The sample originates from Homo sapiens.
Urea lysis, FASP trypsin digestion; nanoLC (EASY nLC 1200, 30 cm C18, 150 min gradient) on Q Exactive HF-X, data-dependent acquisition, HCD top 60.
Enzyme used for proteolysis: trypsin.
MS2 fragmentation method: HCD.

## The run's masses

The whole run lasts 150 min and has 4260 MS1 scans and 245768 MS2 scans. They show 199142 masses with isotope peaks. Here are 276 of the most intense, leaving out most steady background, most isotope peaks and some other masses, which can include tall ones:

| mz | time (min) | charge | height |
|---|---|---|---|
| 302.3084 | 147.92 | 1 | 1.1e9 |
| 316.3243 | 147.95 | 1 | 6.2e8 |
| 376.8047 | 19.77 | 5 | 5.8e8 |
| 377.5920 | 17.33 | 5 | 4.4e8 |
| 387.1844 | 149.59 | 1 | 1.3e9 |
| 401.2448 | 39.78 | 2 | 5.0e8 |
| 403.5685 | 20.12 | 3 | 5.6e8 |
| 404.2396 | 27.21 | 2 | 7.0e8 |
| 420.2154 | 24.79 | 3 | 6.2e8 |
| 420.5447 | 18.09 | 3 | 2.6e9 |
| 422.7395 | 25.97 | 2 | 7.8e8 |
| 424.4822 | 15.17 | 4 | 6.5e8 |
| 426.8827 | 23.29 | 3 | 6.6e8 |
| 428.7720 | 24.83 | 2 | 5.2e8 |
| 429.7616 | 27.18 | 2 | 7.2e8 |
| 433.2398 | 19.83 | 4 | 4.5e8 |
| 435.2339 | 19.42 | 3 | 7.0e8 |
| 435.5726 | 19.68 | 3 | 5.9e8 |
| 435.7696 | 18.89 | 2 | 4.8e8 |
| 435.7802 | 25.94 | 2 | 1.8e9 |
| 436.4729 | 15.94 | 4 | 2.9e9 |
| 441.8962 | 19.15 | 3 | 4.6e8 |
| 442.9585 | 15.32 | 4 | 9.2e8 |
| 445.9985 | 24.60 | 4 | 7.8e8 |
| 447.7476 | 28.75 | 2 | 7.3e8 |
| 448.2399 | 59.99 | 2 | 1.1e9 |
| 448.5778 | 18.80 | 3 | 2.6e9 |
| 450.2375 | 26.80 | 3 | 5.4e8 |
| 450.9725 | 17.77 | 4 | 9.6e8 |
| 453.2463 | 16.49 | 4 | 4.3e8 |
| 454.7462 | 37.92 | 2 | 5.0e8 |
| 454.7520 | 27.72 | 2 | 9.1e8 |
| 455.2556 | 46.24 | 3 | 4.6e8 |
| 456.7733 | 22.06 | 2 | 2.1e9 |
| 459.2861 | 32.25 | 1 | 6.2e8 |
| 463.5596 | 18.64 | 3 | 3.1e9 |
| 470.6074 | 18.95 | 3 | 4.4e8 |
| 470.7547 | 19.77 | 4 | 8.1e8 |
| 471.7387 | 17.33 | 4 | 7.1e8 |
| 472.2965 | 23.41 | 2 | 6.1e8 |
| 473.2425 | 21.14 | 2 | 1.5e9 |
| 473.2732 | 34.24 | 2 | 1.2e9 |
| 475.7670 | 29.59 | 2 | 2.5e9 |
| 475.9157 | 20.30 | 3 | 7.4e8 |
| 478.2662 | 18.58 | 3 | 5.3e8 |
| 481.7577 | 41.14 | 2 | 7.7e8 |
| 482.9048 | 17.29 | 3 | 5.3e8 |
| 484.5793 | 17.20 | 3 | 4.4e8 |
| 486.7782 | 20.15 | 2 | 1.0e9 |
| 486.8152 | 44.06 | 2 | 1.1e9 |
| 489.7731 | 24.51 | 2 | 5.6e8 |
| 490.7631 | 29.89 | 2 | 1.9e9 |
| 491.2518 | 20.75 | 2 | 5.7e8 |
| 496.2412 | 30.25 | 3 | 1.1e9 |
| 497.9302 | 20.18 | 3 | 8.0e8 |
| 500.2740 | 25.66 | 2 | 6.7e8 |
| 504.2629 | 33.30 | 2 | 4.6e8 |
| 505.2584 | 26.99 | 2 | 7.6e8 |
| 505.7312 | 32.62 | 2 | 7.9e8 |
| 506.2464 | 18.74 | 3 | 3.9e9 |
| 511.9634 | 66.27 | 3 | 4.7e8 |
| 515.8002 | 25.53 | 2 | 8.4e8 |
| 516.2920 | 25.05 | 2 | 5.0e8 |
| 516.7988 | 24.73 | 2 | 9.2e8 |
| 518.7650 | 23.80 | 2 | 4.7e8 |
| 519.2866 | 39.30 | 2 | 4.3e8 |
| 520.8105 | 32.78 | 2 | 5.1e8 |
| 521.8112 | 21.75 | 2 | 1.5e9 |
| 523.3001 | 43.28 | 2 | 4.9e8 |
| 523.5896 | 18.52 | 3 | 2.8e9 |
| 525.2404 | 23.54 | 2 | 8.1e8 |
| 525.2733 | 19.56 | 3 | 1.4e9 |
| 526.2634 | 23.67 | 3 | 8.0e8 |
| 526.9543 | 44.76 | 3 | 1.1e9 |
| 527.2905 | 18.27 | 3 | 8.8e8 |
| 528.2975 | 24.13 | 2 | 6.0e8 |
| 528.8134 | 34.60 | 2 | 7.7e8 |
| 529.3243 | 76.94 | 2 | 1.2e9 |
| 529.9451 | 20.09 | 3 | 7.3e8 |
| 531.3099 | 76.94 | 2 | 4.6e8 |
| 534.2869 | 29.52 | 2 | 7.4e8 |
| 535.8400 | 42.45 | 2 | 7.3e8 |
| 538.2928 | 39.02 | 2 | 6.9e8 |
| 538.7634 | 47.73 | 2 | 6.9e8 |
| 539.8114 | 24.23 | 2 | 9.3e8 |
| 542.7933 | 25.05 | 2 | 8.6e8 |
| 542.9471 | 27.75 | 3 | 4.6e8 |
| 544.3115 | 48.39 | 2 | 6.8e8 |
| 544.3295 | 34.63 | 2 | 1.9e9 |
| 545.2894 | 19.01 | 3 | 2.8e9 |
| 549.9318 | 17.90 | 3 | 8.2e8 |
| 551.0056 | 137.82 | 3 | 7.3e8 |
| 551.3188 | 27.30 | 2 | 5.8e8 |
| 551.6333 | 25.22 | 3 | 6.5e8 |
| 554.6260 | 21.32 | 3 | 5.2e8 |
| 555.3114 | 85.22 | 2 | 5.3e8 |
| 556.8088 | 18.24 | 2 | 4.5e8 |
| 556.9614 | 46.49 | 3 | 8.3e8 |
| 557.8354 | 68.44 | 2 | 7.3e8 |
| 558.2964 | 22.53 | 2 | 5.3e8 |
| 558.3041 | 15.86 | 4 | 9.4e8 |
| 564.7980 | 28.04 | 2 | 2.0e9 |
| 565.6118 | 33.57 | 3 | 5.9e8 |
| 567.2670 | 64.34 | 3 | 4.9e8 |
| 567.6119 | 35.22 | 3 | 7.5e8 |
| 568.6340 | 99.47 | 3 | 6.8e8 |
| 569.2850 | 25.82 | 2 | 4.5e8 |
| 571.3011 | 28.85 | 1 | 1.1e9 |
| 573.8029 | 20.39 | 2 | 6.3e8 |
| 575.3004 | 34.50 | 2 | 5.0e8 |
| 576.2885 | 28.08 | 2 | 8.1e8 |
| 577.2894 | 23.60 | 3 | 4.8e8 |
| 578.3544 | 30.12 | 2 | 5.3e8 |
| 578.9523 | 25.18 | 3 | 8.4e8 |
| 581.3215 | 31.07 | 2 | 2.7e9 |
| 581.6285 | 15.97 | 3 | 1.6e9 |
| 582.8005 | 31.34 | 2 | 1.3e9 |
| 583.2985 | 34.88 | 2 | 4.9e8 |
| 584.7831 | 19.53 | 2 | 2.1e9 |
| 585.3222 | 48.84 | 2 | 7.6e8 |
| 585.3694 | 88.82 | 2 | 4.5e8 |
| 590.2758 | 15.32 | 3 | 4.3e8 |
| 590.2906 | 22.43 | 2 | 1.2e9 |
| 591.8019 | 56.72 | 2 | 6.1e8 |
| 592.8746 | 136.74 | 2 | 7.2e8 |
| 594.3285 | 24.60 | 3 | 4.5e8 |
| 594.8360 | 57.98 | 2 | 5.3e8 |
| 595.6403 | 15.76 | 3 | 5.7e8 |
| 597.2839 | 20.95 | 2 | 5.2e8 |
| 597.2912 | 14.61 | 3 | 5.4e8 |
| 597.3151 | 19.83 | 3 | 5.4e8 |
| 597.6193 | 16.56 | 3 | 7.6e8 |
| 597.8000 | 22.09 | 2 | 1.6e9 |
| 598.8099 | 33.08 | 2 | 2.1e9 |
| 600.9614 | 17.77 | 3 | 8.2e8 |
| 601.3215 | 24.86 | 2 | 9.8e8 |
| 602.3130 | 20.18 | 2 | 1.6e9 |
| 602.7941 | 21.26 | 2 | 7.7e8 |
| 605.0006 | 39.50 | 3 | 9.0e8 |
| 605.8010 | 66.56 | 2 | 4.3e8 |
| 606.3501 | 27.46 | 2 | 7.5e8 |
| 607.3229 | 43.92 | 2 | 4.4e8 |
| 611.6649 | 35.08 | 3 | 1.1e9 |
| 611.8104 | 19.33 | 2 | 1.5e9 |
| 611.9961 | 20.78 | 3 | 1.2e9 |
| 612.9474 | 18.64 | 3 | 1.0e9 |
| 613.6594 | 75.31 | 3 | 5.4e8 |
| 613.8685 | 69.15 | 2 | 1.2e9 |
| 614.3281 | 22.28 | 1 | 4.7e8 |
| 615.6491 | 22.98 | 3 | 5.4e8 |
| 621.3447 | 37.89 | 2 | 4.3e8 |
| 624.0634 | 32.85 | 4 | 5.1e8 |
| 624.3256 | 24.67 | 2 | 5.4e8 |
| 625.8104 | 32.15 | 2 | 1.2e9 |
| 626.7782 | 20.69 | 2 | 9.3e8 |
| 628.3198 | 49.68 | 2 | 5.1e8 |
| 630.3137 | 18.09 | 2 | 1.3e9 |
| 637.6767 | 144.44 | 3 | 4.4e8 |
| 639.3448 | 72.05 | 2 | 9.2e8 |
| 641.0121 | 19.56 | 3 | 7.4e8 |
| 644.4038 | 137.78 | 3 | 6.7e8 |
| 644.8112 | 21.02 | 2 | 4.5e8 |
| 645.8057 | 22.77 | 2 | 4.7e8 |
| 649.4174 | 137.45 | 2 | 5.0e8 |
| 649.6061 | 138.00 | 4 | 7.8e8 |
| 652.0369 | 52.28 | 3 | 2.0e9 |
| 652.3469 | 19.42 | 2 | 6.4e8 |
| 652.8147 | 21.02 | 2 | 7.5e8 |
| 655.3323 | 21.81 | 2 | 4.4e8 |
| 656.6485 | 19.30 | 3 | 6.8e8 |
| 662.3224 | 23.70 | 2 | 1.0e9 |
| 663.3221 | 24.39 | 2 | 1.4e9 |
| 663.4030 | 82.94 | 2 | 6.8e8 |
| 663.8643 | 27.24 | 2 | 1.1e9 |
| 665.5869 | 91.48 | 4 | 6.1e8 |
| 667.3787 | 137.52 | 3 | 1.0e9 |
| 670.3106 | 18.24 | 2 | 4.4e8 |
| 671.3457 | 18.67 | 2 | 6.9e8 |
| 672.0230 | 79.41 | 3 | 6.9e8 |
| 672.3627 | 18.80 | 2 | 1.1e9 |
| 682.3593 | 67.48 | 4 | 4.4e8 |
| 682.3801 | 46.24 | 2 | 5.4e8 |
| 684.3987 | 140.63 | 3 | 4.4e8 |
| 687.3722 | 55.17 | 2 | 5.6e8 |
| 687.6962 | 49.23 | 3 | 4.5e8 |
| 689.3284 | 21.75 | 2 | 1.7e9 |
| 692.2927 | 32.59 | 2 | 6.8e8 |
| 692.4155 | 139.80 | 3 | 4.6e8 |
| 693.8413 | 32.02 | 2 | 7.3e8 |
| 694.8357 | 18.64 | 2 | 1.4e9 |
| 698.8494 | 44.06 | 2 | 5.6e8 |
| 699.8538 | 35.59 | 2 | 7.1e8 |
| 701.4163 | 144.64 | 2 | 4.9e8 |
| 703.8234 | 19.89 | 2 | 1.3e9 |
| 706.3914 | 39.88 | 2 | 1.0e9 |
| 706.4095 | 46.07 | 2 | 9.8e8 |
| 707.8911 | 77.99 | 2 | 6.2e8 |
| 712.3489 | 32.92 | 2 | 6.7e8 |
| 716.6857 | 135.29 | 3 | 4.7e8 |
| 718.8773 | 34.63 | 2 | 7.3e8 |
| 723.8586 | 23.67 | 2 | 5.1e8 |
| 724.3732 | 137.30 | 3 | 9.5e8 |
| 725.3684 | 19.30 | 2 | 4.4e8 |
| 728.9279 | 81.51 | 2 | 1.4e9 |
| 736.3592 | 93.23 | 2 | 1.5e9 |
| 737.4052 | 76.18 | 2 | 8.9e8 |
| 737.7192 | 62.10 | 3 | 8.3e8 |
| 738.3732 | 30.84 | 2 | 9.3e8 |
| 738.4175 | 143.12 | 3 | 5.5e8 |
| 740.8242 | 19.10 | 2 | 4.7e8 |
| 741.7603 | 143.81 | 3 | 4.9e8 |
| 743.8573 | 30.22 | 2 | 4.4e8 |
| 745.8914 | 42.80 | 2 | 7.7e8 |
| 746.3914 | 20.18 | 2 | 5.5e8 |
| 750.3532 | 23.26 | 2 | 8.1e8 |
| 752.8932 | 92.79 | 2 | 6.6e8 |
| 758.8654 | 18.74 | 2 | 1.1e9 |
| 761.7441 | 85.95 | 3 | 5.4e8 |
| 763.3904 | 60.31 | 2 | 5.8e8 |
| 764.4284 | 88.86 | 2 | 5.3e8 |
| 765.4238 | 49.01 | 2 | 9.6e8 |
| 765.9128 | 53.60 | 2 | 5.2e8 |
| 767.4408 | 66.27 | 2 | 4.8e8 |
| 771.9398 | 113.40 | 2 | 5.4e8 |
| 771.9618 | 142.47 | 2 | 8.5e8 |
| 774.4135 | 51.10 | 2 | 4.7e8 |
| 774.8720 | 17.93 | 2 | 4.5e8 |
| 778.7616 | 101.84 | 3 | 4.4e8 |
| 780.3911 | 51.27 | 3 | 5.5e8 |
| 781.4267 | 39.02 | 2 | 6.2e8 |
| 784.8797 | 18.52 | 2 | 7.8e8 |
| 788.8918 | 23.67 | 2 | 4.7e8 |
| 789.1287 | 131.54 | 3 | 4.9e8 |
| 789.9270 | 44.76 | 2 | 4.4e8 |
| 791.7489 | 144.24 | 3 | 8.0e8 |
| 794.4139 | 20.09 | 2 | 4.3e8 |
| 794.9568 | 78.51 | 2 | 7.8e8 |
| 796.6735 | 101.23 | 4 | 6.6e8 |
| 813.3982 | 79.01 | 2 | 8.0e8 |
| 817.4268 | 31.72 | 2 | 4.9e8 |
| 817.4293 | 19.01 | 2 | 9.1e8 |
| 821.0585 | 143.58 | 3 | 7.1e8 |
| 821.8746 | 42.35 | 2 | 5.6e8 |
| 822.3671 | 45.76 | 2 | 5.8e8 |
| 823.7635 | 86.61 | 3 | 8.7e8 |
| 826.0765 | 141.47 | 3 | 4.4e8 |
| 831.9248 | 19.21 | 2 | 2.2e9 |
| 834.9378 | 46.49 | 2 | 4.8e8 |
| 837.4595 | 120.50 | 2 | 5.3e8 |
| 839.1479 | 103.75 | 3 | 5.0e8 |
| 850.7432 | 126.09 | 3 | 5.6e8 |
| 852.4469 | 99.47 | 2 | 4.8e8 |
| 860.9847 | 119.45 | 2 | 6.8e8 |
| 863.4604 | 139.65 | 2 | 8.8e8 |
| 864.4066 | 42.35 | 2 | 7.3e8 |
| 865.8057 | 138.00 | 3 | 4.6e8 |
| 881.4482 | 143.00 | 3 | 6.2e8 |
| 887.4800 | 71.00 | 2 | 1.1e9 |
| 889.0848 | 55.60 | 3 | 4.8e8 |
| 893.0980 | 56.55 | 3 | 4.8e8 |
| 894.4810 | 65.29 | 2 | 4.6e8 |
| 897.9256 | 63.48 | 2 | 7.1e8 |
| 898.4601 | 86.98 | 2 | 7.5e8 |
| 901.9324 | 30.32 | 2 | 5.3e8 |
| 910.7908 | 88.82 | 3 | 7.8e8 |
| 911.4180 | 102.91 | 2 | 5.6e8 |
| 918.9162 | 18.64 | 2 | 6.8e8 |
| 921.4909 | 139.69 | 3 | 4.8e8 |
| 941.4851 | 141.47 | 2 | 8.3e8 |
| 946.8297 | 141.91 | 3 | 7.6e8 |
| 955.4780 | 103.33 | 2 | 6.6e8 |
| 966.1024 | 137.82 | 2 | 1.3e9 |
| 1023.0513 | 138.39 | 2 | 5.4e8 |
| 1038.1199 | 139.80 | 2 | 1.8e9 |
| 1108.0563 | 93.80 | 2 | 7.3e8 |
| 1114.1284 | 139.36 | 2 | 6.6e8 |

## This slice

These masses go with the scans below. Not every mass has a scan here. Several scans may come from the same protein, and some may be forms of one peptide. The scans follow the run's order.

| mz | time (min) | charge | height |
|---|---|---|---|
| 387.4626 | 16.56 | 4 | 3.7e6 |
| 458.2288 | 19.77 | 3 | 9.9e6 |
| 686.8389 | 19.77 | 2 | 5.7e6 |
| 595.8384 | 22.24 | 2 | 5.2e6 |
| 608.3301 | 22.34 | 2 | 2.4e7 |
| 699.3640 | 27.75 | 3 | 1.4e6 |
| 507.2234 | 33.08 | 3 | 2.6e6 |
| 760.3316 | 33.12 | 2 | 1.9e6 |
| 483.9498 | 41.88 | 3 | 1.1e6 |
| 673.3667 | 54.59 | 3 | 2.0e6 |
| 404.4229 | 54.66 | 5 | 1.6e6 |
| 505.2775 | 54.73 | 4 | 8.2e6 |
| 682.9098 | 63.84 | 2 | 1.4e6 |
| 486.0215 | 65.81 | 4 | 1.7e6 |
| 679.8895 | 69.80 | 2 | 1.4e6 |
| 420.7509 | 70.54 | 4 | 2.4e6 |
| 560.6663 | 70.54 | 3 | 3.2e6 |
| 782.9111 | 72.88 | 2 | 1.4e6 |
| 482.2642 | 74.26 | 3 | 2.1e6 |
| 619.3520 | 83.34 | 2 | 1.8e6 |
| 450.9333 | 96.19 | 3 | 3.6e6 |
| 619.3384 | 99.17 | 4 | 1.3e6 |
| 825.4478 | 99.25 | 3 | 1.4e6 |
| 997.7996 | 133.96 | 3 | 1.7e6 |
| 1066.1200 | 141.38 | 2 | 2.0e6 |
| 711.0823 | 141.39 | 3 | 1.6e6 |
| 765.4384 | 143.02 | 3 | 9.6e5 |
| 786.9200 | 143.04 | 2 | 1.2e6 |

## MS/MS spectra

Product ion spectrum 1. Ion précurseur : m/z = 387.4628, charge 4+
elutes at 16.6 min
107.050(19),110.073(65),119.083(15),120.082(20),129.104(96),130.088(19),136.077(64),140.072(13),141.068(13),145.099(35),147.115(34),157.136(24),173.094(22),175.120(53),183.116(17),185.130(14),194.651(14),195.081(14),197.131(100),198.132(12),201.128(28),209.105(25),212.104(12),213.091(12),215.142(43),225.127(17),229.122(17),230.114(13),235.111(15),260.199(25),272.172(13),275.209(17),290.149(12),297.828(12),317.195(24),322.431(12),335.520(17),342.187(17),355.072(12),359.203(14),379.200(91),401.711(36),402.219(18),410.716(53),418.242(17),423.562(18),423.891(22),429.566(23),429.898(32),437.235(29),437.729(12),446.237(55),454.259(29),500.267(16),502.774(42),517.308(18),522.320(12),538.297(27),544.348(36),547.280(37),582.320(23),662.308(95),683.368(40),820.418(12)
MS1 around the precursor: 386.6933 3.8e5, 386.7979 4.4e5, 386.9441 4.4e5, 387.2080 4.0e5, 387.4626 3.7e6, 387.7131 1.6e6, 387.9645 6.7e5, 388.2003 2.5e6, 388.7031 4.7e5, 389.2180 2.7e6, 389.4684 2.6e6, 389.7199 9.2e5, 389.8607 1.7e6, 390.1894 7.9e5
What each peak is: imm H at 110.07, y8++ at 446.24, y7++ at 410.72, y1+ at 175.12, a2+ at 215.14, y9++ at 502.77, y6+ at 683.37, b10++ at 547.28, y7-H2O++ at 401.71, y4-NH3+ at 437.24, y4+ at 454.26, y10++ at 538.30, y3+ at 317.20, y5+ at 582.32, y9+++ at 335.52, b2-H2O+ at 225.13, y6++ at 342.19, y10+++ at 359.20, y7+ at 820.42, y8-NH3++ at 437.73, y8+++ at 297.83
Peptide: ELQTALAHTQHAAR [very high, 99%]
Protein: Golgin subfamily A member 2 (GOLGA2, Q08379)

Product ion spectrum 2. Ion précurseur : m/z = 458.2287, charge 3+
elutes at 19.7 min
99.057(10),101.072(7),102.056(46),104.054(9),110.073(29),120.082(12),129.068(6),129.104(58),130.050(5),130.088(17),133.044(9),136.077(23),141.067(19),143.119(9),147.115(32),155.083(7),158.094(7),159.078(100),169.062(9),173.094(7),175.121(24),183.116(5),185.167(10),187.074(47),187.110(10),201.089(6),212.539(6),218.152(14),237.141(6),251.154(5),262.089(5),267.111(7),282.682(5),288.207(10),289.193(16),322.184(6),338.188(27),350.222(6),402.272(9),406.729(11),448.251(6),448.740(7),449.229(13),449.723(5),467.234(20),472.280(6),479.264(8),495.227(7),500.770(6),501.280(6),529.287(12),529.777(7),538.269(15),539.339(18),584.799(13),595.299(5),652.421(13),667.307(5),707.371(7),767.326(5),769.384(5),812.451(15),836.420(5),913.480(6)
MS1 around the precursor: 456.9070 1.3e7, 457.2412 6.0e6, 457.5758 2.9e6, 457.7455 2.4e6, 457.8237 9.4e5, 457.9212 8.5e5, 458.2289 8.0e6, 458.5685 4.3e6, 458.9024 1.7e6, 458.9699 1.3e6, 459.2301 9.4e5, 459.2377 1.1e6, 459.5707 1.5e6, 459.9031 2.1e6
What each peak is: a2+ at 159.08, y1-H2O+ at 129.10, b2+ at 187.07, imm E at 102.06, y1+ at 147.12, imm H at 110.07, y5+ at 539.34, y1-NH3+ at 130.09, y3+ at 289.19, y7+ at 812.45, y2+ at 218.15, y6+ at 652.42, y11-H2O++ at 584.80, y10++ at 529.29, y7++ at 406.73, b2-H2O+ at 169.06, y4+ at 402.27, imm C(cam) at 133.04, y8-NH3++ at 448.74, int(AE-CO) at 173.09, int(AE) at 201.09, y8-H2O++ at 448.25, y9++ at 500.77, int(TC(+57.02)) at 262.09, int(LH) at 251.15
Peptide: DAEGSTC(+57.02)LHLAAK [very high, 99%]
Protein: Histone-lysine N-methyltransferase EHMT1 (EHMT1, Q9H9B1)

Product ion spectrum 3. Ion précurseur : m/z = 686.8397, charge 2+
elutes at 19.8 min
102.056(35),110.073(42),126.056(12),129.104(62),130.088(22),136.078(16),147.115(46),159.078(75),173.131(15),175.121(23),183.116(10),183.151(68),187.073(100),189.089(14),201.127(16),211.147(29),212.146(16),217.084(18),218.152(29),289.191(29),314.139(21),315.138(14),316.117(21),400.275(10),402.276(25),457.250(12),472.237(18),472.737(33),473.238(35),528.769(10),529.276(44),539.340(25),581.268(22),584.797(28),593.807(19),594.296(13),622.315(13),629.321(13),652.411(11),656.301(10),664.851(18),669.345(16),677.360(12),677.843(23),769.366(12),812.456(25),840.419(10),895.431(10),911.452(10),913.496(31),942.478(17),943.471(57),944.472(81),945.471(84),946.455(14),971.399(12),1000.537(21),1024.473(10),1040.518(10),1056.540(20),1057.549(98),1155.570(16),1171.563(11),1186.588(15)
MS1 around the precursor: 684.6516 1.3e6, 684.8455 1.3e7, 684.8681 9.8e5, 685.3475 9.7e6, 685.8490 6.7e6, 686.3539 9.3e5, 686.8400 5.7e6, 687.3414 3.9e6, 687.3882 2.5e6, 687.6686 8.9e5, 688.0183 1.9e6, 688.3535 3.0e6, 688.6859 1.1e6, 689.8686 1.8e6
Same neutral mass as scan 2, in a different charge state and at about the same time. Shared peaks include that scan's y1+, y2+, y3+, y4+, y5+, y6+, y7+ and y10++.
What each peak is: b2+ at 187.07, y10+ at 1057.55, a2+ at 159.08, y1-H2O+ at 129.10, y1+ at 147.12, y10++ at 529.28, imm H at 110.07, imm E at 102.06, y8+ at 913.50, y3+ at 289.19, y2+ at 218.15, y11-H2O++ at 584.80, y7+ at 812.46, y5+ at 539.34, y4+ at 402.28, precursor-H2O++ at 677.84, y1-NH3+ at 130.09, y9+ at 1000.54, b3+ at 316.12, y11++ at 593.81, y2-NH3+ at 201.13, y11+ at 1186.59, int(ST) at 189.09, y12++ at 629.32, y8++ at 457.25, b9+ at 971.40, y6+ at 652.41, y10-NH3+ at 1040.52
Peptide: DAEGSTC(+57.02)LHLAAK [very high, 99%]
Protein: Histone-lysine N-methyltransferase EHMT1 (EHMT1, Q9H9B1)

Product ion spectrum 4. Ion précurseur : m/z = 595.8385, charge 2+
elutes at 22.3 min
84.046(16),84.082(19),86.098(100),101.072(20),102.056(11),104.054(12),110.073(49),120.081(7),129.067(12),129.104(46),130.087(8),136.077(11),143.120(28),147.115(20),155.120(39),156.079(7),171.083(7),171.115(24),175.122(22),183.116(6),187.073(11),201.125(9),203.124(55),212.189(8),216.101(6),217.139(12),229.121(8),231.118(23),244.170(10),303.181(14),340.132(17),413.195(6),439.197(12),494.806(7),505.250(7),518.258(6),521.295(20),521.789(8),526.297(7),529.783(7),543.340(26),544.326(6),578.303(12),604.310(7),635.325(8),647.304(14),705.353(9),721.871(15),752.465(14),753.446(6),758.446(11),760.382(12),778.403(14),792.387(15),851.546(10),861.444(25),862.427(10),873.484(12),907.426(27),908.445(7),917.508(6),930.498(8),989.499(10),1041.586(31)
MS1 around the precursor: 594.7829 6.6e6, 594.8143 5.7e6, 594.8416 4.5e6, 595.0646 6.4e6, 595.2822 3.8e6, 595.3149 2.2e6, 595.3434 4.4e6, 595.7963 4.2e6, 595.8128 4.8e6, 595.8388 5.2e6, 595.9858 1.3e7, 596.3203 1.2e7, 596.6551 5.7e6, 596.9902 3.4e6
What each peak is: imm L/I at 86.10, imm H at 110.07, y1-H2O+ at 129.10, y1+ at 147.12, imm K-NH3 at 84.08, b3+ at 340.13, imm E-H2O at 84.05, y6+ at 752.47, b4+ at 439.20, imm E at 102.06, y7+ at 851.55, y1-NH3+ at 130.09, y4+ at 526.30, y8++ at 494.81
Peptide: DSHVLIELHK [moderate, 70%]
Protein: Cdc42-interacting protein 4 (TRIP10, Q15642), if the peptide is right

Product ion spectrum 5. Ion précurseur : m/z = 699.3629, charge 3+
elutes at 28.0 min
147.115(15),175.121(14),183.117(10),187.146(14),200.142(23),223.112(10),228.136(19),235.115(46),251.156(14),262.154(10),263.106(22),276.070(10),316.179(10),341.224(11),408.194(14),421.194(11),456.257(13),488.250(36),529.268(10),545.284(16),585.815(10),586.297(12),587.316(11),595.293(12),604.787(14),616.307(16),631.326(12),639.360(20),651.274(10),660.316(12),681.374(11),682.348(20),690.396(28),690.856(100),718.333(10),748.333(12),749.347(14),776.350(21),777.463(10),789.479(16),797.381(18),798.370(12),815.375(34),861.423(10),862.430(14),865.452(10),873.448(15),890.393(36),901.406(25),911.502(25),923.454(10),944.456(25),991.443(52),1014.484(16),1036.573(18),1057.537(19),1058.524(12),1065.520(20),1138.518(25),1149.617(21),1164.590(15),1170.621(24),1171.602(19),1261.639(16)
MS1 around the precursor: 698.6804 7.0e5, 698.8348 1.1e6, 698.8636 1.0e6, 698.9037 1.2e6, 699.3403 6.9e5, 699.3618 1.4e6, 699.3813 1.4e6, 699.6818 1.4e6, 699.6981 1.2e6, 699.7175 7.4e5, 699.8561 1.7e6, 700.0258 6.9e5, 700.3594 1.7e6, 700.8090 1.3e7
What each peak is: y10+ at 1036.57, y1+ at 175.12, y11++ at 587.32, b2+ at 276.07, b8+ at 923.45
Peptide: C(+57.02)DLHAVNIHGDSPLHIAAR [high, 90%]
Protein: Histone-lysine N-methyltransferase EHMT1 (EHMT1, Q9H9B1)

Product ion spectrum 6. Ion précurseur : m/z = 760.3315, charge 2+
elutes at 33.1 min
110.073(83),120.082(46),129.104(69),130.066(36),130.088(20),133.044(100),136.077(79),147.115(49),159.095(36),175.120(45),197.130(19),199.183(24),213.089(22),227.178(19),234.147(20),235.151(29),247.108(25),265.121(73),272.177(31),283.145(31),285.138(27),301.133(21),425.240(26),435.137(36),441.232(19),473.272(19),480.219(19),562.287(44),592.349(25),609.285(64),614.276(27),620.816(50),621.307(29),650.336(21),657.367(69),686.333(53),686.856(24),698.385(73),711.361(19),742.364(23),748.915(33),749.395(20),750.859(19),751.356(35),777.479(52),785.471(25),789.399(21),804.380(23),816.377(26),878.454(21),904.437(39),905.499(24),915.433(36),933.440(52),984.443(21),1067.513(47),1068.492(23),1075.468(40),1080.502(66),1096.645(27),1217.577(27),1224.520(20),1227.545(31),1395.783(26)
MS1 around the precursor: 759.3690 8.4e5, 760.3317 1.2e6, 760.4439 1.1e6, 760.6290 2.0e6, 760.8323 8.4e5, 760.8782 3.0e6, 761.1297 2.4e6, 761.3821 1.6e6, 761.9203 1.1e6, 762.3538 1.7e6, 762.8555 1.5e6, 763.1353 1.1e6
What each peak is: imm C(cam) at 133.04, imm H at 110.07, imm Y at 136.08, a2+ at 265.12, y1-H2O+ at 129.10, y1+ at 147.12, y8+ at 1067.51, imm F at 120.08, y4+ at 562.29, b3-H2O+ at 435.14, y9+ at 1227.55, y9++ at 614.28, y1-NH3+ at 130.09
Peptide: EYC(+57.02)YDNIHFMK [high, 95%]
Protein: eIF5-mimic protein 2 (BZW1, Q7L1Q6) (or a close relative)

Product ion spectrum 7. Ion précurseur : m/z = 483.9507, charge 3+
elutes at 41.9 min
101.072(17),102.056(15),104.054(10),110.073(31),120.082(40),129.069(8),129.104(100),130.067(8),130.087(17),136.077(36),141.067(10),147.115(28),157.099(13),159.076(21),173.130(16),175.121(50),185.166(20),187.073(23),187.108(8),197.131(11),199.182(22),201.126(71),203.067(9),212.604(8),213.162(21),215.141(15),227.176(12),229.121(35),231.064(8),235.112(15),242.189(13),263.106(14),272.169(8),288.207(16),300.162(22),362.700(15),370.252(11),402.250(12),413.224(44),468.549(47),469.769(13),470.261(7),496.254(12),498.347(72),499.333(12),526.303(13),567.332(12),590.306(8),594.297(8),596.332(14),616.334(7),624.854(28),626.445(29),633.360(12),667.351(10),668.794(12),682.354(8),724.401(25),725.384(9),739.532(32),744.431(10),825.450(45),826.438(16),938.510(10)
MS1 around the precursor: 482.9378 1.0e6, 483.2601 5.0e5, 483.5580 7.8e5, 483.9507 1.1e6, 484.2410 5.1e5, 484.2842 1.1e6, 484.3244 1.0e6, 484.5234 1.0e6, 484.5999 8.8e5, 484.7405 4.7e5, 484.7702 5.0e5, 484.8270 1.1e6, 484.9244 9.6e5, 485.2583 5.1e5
What each peak is: y1+ at 175.12, y9++ at 413.22, imm H at 110.07, b2+ at 187.07, b3+ at 300.16, a2+ at 159.08, imm E at 102.06, y8++ at 362.70, y6+ at 596.33, y10++ at 469.77, y11++ at 526.30, y4+ at 402.25, y12-NH3++ at 567.33
Peptide: GEIVLITGAGHGIGR [very high, 99%]
Protein: Estradiol 17-beta-dehydrogenase 11 (HSD17B11, Q8NBQ5) (or a close relative)

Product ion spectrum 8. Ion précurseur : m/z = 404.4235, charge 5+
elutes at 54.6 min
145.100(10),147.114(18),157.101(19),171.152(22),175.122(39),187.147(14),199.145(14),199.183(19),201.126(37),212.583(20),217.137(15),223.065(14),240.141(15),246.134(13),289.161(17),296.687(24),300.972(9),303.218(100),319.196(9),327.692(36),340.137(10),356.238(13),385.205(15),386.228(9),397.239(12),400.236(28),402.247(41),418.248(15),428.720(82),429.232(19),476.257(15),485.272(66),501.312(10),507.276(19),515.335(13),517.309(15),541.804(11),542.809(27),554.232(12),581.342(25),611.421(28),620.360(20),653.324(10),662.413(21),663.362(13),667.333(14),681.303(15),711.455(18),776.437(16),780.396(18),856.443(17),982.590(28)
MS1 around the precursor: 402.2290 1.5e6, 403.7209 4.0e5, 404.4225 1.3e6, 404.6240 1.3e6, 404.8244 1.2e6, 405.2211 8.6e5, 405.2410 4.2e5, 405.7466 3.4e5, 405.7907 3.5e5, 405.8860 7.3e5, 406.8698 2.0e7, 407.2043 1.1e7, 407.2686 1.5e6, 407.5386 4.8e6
What each peak is: y2+ at 303.22, y7++ at 428.72, y8++ at 485.27, y1+ at 175.12, y5++ at 327.69, y3-H2O+ at 400.24, b2+ at 157.10, y7+ at 856.44, b9+ at 776.44, y4+ at 517.31, y3+ at 418.25, y6++ at 385.21, y8-H2O++ at 476.26, b8+ at 663.36, y9++ at 541.80
Peptide: GVAGAHGLLC(+57.02)LLSDHVDKR [very high, 99%]
Protein: Glyoxylate reductase/hydroxypyruvate reductase (GRHPR, Q9UBQ7)

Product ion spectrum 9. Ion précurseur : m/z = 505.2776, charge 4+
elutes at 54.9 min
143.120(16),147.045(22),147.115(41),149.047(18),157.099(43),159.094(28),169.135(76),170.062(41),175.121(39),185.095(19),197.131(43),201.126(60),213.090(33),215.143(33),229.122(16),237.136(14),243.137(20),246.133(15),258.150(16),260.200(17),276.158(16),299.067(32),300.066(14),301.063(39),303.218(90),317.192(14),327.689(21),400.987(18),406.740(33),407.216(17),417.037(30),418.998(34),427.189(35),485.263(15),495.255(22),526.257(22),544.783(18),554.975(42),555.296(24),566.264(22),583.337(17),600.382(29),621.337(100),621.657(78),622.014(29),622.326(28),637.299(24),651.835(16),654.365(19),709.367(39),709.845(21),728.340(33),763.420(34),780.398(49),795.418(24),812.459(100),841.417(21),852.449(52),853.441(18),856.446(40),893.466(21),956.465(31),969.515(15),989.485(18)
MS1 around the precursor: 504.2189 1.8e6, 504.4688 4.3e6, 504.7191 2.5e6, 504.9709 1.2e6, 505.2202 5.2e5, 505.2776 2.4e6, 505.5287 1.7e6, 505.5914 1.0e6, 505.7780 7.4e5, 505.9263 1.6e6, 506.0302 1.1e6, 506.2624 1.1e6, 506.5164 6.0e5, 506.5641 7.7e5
Same neutral mass as scan 8, in a different charge state and at about the same time. Recurring here: scan 8's b2+, y1+, y2+, y5++, y7+ and y8++.
What each peak is: y17+++ at 621.34, y2+ at 303.22, b2+ at 157.10, y14+++ at 554.98, y7+ at 856.45, y1+ at 175.12, y13++ at 763.42, y5++ at 327.69, y5+ at 654.37, y8+ at 969.52, y8++ at 485.26
Peptide: GVAGAHGLLC(+57.02)LLSDHVDKR [high, 90%]
Protein: Glyoxylate reductase/hydroxypyruvate reductase (GRHPR, Q9UBQ7)

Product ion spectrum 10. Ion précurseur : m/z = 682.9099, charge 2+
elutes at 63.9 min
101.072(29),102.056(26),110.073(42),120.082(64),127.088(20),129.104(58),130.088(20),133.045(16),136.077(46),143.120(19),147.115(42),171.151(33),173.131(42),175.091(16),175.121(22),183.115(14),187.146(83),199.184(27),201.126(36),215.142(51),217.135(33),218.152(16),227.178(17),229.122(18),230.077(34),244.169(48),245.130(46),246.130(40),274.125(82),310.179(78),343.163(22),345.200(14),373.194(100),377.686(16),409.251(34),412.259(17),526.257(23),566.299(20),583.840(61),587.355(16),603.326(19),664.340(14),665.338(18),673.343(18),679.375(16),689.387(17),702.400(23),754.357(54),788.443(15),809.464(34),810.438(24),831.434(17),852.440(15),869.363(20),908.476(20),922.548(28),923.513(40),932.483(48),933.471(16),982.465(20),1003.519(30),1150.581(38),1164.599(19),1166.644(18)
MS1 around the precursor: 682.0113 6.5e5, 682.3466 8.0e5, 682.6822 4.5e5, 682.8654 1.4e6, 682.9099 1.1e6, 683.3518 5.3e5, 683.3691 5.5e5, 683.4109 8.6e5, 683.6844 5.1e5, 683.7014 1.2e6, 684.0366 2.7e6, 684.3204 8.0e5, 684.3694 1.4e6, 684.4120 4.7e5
What each peak is: imm F at 120.08, y10++ at 583.84, y1-H2O+ at 129.10, y2+ at 244.17, y1+ at 147.12, imm H at 110.07, y7+ at 809.46, a2+ at 171.15, y8+ at 922.55, imm E at 102.06, y1-NH3+ at 130.09
Peptide: VVPFISVEHIPK [high, 90%]
Protein: Isoform 2 of GDNF family receptor alpha-1 (GFRA1, P56159-2)

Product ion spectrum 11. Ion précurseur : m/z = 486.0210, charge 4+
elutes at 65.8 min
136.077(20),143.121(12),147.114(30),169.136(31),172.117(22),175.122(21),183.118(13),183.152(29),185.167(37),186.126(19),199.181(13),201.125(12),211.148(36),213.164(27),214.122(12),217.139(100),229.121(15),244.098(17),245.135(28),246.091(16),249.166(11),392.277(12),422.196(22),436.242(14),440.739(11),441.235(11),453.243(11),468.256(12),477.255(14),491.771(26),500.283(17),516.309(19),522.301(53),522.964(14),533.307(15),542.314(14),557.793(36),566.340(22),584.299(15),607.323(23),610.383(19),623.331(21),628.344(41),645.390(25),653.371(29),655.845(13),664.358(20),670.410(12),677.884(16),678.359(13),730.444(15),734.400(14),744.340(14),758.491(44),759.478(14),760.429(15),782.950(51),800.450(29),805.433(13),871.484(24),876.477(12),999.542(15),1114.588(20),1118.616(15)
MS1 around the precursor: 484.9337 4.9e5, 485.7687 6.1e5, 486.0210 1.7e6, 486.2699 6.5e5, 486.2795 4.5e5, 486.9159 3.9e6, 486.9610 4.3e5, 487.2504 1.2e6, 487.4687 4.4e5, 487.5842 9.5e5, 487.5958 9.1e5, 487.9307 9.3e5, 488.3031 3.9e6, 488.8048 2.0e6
What each peak is: none made
Peptide: no confident match

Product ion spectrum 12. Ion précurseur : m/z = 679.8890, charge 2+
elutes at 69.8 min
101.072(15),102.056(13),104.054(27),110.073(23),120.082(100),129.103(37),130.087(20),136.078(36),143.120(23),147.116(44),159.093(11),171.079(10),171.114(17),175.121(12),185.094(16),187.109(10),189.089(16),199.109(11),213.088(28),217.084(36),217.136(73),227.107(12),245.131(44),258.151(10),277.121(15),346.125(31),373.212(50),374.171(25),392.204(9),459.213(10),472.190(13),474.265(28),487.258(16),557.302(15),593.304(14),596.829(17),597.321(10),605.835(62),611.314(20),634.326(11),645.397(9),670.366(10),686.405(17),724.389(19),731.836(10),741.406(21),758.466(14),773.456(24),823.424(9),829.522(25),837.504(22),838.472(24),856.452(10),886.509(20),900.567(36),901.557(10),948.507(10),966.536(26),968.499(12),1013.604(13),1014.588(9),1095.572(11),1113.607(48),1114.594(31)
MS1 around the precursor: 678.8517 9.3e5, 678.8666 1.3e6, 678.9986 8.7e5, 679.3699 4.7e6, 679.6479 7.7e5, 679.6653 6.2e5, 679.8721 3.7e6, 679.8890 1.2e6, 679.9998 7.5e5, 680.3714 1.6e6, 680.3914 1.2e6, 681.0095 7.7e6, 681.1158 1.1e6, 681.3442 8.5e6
What each peak is: b11+ at 1113.61, y1+ at 147.12, y1-H2O+ at 129.10, b2+ at 217.08, y9+ at 900.57, b3+ at 346.13, y8+ at 829.52, y1-NH3+ at 130.09, a2+ at 189.09, imm Q at 101.07, imm E at 102.06, b11-H2O+ at 1095.57, b4+ at 459.21, y6+ at 645.40
Peptide: TDELAALQITGVK [high, 90%]
Protein: Estradiol 17-beta-dehydrogenase 11 (HSD17B11, Q8NBQ5)

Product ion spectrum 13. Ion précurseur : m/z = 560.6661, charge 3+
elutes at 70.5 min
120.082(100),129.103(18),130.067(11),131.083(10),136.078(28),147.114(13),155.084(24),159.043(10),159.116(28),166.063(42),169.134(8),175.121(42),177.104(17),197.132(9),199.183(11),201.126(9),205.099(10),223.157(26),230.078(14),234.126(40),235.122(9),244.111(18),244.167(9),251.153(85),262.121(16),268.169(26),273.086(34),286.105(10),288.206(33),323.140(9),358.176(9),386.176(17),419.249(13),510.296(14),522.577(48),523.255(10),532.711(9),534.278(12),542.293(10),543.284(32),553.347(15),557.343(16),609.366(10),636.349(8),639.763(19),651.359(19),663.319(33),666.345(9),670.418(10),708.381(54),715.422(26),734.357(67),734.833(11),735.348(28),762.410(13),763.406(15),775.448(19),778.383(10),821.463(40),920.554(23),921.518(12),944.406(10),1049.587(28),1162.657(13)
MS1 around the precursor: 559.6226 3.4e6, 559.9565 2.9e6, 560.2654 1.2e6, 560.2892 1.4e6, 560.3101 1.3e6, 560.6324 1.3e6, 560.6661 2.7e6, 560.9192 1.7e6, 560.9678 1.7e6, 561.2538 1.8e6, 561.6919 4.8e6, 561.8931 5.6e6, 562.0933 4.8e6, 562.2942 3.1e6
What each peak is: b2+ at 251.15, y6+ at 708.38, y1+ at 175.12, y7+ at 821.46, y9+ at 1049.59, y13++ at 715.42, a2+ at 223.16, int(PGL) at 268.17, y8+ at 920.55, y14-NH3++ at 775.45, y5+ at 651.36, int(PGLLE) at 510.30, y10+ at 1162.66, int(PGLLEV) at 609.37
Peptide: LHPGLLEVLGPHLER [very high, 99%]
Protein: Torsin-3A (TOR3A, Q9H497)

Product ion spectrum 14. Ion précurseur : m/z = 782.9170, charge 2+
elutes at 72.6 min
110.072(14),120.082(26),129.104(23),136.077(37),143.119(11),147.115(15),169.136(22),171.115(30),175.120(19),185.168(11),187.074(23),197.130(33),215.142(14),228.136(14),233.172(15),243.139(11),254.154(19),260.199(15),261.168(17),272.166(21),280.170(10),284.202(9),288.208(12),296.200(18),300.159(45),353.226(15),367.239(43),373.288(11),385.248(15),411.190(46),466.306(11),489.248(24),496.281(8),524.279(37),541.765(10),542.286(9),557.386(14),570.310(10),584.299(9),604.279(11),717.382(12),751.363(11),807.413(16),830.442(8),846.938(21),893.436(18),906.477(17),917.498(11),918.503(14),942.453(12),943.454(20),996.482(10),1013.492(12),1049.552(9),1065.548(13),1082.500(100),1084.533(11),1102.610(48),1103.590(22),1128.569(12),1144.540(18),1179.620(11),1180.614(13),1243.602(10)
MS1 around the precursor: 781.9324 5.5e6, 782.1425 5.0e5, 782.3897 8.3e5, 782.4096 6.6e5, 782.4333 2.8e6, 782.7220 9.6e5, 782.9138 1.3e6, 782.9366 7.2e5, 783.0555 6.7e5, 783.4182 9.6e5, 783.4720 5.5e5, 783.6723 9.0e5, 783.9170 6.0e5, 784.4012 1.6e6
What each peak is: y11+ at 1102.61, b3+ at 300.16, imm Y at 136.08, b2+ at 187.07, y1-H2O+ at 129.10, a3+ at 272.17, y9+ at 906.48, y8+ at 807.41, y1+ at 147.12
Peptide: DALYPVVSAASIC(+57.02)AK [high, 85%]
Protein: Ribonuclease H2 subunit A (RNASEH2A, O75792)

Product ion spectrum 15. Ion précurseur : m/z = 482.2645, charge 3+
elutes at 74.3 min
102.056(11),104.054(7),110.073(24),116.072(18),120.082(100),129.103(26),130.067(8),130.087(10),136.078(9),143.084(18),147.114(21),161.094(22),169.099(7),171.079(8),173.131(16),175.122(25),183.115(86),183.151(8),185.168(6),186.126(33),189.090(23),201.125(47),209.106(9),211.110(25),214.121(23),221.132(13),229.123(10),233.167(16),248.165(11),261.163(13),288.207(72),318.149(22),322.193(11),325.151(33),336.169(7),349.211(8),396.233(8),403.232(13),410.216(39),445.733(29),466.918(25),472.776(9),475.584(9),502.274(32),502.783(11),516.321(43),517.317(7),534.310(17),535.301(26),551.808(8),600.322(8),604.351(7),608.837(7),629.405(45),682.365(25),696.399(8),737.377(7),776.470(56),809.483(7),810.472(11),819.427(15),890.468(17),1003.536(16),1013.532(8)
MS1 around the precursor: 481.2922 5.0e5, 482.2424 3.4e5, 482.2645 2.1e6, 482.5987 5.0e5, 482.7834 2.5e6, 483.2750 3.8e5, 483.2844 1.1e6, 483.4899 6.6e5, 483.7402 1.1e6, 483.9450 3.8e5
What each peak is: imm F at 120.08, a2+ at 201.13, y6++ at 410.22, b3-H2O+ at 325.15, y8++ at 502.27, y7++ at 445.73, y1-H2O+ at 129.10, y4+ at 535.30, y5+ at 682.37, b2-H2O+ at 211.11, imm H at 110.07, y1+ at 147.11, y2-NH3++ at 116.07, y7+ at 890.47, y8+ at 1003.54, y6+ at 819.43, a1+ at 102.06, y2+ at 248.17, int(LAH) at 322.19, y1-NH3+ at 130.09, b2+ at 229.12, y10-NH3++ at 600.32, y9++ at 551.81, y3+ at 349.21, y10++ at 608.84
Peptide: EVNVLAHFWTTK [very high, 99%]
Protein: Estradiol 17-beta-dehydrogenase 11 (HSD17B11, Q8NBQ5)

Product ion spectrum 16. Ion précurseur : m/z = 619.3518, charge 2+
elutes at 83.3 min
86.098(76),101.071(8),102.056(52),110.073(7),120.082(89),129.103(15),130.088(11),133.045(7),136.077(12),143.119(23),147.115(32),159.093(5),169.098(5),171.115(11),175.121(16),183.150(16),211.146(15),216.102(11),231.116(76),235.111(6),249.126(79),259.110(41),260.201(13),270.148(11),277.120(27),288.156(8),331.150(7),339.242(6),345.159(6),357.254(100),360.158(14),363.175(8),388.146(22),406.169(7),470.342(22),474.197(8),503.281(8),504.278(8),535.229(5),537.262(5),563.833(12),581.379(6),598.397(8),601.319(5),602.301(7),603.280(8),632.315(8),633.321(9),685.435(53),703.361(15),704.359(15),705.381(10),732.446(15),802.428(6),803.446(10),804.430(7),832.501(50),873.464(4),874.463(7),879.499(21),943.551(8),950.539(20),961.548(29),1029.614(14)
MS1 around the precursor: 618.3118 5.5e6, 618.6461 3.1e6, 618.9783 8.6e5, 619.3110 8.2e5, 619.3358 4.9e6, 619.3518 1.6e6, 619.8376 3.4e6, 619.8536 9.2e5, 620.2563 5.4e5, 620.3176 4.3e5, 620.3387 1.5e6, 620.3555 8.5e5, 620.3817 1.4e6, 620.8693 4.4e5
What each peak is: none made
Peptide: unidentified

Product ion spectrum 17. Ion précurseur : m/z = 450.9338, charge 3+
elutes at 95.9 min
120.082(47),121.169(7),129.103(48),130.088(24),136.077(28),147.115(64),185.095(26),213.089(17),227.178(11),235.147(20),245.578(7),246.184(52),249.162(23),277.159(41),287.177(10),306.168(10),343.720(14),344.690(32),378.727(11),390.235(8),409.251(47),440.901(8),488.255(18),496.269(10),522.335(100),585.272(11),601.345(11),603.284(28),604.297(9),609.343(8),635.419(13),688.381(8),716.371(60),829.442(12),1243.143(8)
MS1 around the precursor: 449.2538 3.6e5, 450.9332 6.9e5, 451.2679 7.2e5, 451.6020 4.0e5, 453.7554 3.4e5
What each peak is: y4+ at 522.34, y1+ at 147.12, b6+ at 716.37, y2+ at 246.18, y1-H2O+ at 129.10, imm F at 120.08, y3+ at 409.25, int(LY) at 277.16, b5+ at 603.28, imm Y at 136.08, a2+ at 185.10, y1-NH3+ at 130.09, int(LY-CO) at 249.16, b4+ at 488.26, b2+ at 213.09, y5+ at 635.42, int(PFKDI) at 601.35, b5-H2O+ at 585.27, int(II) at 227.18
Peptide: DPFKDIILYVK [very high, 99%]
Protein: eIF5-mimic protein 2 (BZW1, Q7L1Q6)

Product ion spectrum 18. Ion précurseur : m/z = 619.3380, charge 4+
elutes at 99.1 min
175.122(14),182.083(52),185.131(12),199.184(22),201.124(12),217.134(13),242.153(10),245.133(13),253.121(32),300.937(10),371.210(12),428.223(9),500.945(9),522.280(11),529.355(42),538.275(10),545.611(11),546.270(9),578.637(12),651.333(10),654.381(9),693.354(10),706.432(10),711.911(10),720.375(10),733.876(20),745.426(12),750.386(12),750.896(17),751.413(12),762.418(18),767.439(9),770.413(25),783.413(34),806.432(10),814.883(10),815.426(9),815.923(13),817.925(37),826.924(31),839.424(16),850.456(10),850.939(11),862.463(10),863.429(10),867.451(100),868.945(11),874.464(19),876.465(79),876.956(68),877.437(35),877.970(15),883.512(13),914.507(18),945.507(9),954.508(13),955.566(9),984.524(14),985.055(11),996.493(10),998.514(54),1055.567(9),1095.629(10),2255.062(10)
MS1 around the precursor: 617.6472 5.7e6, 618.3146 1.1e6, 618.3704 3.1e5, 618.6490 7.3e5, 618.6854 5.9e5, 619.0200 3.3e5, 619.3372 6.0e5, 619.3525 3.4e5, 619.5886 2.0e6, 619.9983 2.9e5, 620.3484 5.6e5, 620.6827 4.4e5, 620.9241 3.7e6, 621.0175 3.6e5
What each peak is: b18-H2O++ at 867.45, b18++ at 876.47, b20++ at 998.51, y1+ at 182.08, b17-H2O++ at 817.93, b16++ at 783.41, y2+ at 253.12, b17++ at 826.92, b15++ at 733.88, b9-H2O+ at 954.51, b10++ at 522.28, b8-H2O++ at 428.22
Peptide: NNHGHIVTVASAAGHVSVPFLLAY [high, 90%]
Protein: Estradiol 17-beta-dehydrogenase 11 (HSD17B11, Q8NBQ5)

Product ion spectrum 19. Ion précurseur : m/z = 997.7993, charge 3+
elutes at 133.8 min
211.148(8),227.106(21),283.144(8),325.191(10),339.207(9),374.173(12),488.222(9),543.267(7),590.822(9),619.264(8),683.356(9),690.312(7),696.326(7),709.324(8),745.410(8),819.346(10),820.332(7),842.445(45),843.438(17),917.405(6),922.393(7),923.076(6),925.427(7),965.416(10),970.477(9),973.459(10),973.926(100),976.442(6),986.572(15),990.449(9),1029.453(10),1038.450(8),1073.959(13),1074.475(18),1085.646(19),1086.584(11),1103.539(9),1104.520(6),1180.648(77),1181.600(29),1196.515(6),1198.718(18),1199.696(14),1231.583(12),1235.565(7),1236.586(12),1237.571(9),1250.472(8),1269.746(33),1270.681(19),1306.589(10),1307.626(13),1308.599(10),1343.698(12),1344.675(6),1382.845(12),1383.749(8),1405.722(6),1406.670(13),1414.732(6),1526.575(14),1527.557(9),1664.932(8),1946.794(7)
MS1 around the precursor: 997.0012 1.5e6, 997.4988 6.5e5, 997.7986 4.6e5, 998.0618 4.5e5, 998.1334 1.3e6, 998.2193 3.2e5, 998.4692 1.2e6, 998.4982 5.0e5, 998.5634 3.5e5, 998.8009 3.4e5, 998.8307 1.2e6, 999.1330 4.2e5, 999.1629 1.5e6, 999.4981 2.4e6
What each peak is: y15++ at 973.93, y11+ at 1526.58, y17++ at 1073.96, int(PEF) at 374.17, y16-H2O++ at 1029.45, y15-NH3++ at 965.42, b19-H2O++ at 1103.54, y16++ at 1038.45, y9+ at 1250.47, y22+++ at 922.39, y12++ at 820.33, y19++ at 1196.52
Peptide: LLPEFNMAEPPLIFEC(+57.02)NHAC(+57.02)SC(+57.02)WR [high, 90%]
Protein: Histone-lysine N-methyltransferase EHMT1 (EHMT1, Q9H9B1)

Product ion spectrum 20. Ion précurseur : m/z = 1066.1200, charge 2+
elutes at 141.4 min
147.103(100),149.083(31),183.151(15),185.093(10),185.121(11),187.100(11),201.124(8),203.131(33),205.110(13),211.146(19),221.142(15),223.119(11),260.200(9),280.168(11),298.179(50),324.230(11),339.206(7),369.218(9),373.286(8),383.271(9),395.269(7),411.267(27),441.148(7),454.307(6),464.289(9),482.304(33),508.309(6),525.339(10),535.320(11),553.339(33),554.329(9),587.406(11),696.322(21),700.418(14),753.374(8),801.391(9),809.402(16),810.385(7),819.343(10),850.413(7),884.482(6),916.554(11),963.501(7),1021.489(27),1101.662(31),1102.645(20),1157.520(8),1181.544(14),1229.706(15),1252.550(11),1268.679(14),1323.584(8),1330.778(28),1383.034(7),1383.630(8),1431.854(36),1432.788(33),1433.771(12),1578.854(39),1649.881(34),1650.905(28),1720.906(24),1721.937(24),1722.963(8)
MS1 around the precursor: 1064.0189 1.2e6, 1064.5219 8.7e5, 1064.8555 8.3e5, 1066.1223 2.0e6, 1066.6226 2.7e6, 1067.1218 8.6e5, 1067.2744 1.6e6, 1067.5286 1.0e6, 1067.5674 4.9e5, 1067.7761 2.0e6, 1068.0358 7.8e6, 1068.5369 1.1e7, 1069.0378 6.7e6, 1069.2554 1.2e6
What each peak is: b3+ at 298.18, y14+ at 1578.85, y15+ at 1649.88, b5+ at 482.30, b6+ at 553.34, y10+ at 1101.66, y12+ at 1330.78, b4+ at 411.27, y11+ at 1229.71, b7+ at 700.42, b3-H2O+ at 280.17, int(PLL) at 324.23, y5+ at 587.41, y8+ at 916.55, b6-H2O+ at 535.32, b2+ at 185.09, b5-H2O+ at 464.29, a4+ at 383.27, y2+ at 260.20, y3+ at 373.29, int(PLLA) at 395.27, a5+ at 454.31, b9-H2O+ at 884.48
Peptide: SPLLAAFTTQGQSELTLLLK [very high, 99%]
Protein: eIF5-mimic protein 2 (BZW1, Q7L1Q6)

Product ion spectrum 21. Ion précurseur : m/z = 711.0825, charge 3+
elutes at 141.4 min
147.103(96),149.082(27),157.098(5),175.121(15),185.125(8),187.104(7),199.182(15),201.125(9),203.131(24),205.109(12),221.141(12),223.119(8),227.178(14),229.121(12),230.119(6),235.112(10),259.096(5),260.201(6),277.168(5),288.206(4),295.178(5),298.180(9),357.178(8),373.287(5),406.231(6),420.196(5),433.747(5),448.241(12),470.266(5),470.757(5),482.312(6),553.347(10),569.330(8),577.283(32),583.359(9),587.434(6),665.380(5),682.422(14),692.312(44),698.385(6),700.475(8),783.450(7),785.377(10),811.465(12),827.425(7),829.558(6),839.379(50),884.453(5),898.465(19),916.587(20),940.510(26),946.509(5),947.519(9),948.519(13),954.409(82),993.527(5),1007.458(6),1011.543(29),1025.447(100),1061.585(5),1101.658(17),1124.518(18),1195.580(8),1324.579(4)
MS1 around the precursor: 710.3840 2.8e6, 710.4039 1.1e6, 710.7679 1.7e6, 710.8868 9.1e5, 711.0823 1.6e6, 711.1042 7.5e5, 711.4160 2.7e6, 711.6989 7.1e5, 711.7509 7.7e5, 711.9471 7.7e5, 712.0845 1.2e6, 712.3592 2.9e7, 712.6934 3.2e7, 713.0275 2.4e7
The same neutral mass as scan 20, in a different charge state and at about the same time. Shared peaks include that scan's b3+, b5+, b6+, y2+, y3+ and y10+.
What each peak is: y8+ at 916.59, y10+ at 1101.66, b6+ at 553.35, b3+ at 298.18, b8-H2O+ at 783.45, y2+ at 260.20, y7+ at 829.56, b5+ at 482.31, y3+ at 373.29, a2+ at 157.10
Peptide: SPLLAAFTTQGQSELTLLLK [high, 90%]
Protein: eIF5-mimic protein 2 (BZW1, Q7L1Q6)

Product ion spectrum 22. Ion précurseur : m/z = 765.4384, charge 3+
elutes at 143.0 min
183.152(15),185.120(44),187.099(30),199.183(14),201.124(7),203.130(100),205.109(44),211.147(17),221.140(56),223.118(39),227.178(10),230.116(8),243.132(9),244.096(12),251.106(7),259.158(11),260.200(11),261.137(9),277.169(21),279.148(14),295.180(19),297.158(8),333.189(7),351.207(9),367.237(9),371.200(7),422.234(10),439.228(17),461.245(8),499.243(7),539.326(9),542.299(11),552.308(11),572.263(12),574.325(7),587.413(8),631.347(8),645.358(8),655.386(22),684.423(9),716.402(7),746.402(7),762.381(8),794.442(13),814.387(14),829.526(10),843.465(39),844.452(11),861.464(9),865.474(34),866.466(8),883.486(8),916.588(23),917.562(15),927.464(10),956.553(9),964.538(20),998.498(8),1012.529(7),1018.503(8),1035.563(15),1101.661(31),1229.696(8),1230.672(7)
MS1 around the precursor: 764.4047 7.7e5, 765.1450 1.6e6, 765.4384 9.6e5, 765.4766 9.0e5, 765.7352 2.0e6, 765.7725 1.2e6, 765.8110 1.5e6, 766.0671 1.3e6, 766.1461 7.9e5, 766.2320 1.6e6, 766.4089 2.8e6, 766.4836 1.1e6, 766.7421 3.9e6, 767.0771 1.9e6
Relative to scan 21, the neutral mass is about 163.07 Da heavier. Shared peaks include that scan's y2+, y8+ and y10+. Shifted by that mass: that scan's b3+ to 461.25 (b4+ here), b6+ to 716.40 (b7+ here).
What each peak is: y10+ at 1101.66, y8+ at 916.59, b9+ at 964.54, y2+ at 260.20, y7+ at 829.53, y5+ at 587.41, b6+ at 645.36, y11+ at 1229.70, b4+ at 461.25, b5+ at 574.33, b2+ at 251.11, b7+ at 716.40
Peptide: YSPLLAAFTTQGQSELTLLLK [high, 90%]
Protein: eIF5-mimic protein 2 (BZW1, Q7L1Q6)

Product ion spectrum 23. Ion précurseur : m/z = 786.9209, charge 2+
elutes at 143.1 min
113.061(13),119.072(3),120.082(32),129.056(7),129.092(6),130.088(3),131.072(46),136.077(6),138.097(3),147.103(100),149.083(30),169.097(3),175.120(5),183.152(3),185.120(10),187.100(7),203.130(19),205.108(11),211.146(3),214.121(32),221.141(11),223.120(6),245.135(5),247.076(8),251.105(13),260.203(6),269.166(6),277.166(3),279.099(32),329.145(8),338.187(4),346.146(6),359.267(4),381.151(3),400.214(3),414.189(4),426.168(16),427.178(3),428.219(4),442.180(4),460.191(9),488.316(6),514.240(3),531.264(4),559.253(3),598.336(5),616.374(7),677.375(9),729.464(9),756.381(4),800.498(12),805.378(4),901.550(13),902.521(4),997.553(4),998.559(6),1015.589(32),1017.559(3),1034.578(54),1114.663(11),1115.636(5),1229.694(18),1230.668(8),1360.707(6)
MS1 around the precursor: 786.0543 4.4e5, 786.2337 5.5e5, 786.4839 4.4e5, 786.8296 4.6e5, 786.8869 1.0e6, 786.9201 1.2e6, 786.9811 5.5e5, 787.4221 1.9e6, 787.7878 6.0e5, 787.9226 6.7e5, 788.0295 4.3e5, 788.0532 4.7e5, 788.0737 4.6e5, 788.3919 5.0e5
What each peak is: y8+ at 1034.58, b2+ at 279.10, imm F at 120.08, b3+ at 426.17, a2+ at 251.11, y5+ at 677.38, imm Y at 136.08, y1+ at 175.12, y2+ at 338.19, y8-NH3+ at 1017.56
Peptide: DYFIPFLPLEYR [very high, 99%]
Protein: Torsin-3A (TOR3A, Q9H497) (or a close relative)

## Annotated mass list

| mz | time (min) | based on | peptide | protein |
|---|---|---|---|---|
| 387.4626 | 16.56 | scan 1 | ELQTALAHTQHAAR | GOLGA2 |
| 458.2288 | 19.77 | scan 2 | DAEGSTC(+57.02)LHLAAK | EHMT1 |
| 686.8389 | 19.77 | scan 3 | DAEGSTC(+57.02)LHLAAK | EHMT1 |
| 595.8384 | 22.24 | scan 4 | DSHVLIELHK (uncertain) | TRIP10, if the peptide is right |
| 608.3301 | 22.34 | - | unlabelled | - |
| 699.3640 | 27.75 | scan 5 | C(+57.02)DLHAVNIHGDSPLHIAAR | EHMT1 |
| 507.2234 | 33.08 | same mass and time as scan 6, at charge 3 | EYC(+57.02)YDNIHFMK | BZW1 (or a close relative) |
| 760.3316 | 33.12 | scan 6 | EYC(+57.02)YDNIHFMK | BZW1 (or a close relative) |
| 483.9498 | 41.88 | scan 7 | GEIVLITGAGHGIGR | HSD17B11 (or a close relative) |
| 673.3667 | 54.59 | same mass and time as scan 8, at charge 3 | GVAGAHGLLC(+57.02)LLSDHVDKR | GRHPR |
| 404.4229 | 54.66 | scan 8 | GVAGAHGLLC(+57.02)LLSDHVDKR | GRHPR |
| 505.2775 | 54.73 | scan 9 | GVAGAHGLLC(+57.02)LLSDHVDKR | GRHPR |
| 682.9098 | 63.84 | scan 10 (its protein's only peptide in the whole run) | VVPFISVEHIPK | GFRA1 (rests on one peptide) |
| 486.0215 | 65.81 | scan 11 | unlabelled | - |
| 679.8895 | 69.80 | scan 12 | TDELAALQITGVK | HSD17B11 |
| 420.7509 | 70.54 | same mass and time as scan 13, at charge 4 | LHPGLLEVLGPHLER | TOR3A |
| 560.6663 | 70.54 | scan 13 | LHPGLLEVLGPHLER | TOR3A |
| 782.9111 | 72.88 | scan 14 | DALYPVVSAASIC(+57.02)AK | RNASEH2A |
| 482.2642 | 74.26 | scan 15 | EVNVLAHFWTTK | HSD17B11 |
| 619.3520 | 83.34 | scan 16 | unlabelled | - |
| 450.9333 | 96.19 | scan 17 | DPFKDIILYVK | BZW1 |
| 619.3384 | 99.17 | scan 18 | NNHGHIVTVASAAGHVSVPFLLAY | HSD17B11 |
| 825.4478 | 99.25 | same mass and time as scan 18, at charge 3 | NNHGHIVTVASAAGHVSVPFLLAY | HSD17B11 |
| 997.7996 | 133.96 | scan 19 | LLPEFNMAEPPLIFEC(+57.02)NHAC(+57.02)SC(+57.02)WR | EHMT1 |
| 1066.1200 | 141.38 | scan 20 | SPLLAAFTTQGQSELTLLLK | BZW1 |
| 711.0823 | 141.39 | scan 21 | SPLLAAFTTQGQSELTLLLK | BZW1 |
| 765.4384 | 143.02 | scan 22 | YSPLLAAFTTQGQSELTLLLK | BZW1 |
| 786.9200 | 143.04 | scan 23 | DYFIPFLPLEYR | TOR3A (or a close relative) |

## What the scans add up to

- Scans 2, 3, 5 and 19: 3 peptides of Histone-lysine N-methyltransferase EHMT1 (EHMT1, Q9H9B1). These scans cover residues 836-848, 930-948 and 1090-1113 of its 1298 residues.
- Scans 6, 17, 20, 21 and 22: 4 peptides of eIF5-mimic protein 2 (BZW1, Q7L1Q6). These scans cover residues 269-279, 324-344 and 347-357 of its 419 residues. 1 of the peptides could also come from a close relative.
- Scans 7, 12, 15 and 18: 4 peptides of Estradiol 17-beta-dehydrogenase 11 (HSD17B11, Q8NBQ5). These scans cover residues 36-50, 142-153, 162-185 and 200-212 of its 300 residues. 1 of the peptides could also come from a close relative.
- Scans 13 and 23: 2 peptides of Torsin-3A (TOR3A, Q9H497). These scans cover residues 240-254 and 330-341 of its 397 residues. 1 of the peptides could also come from a close relative.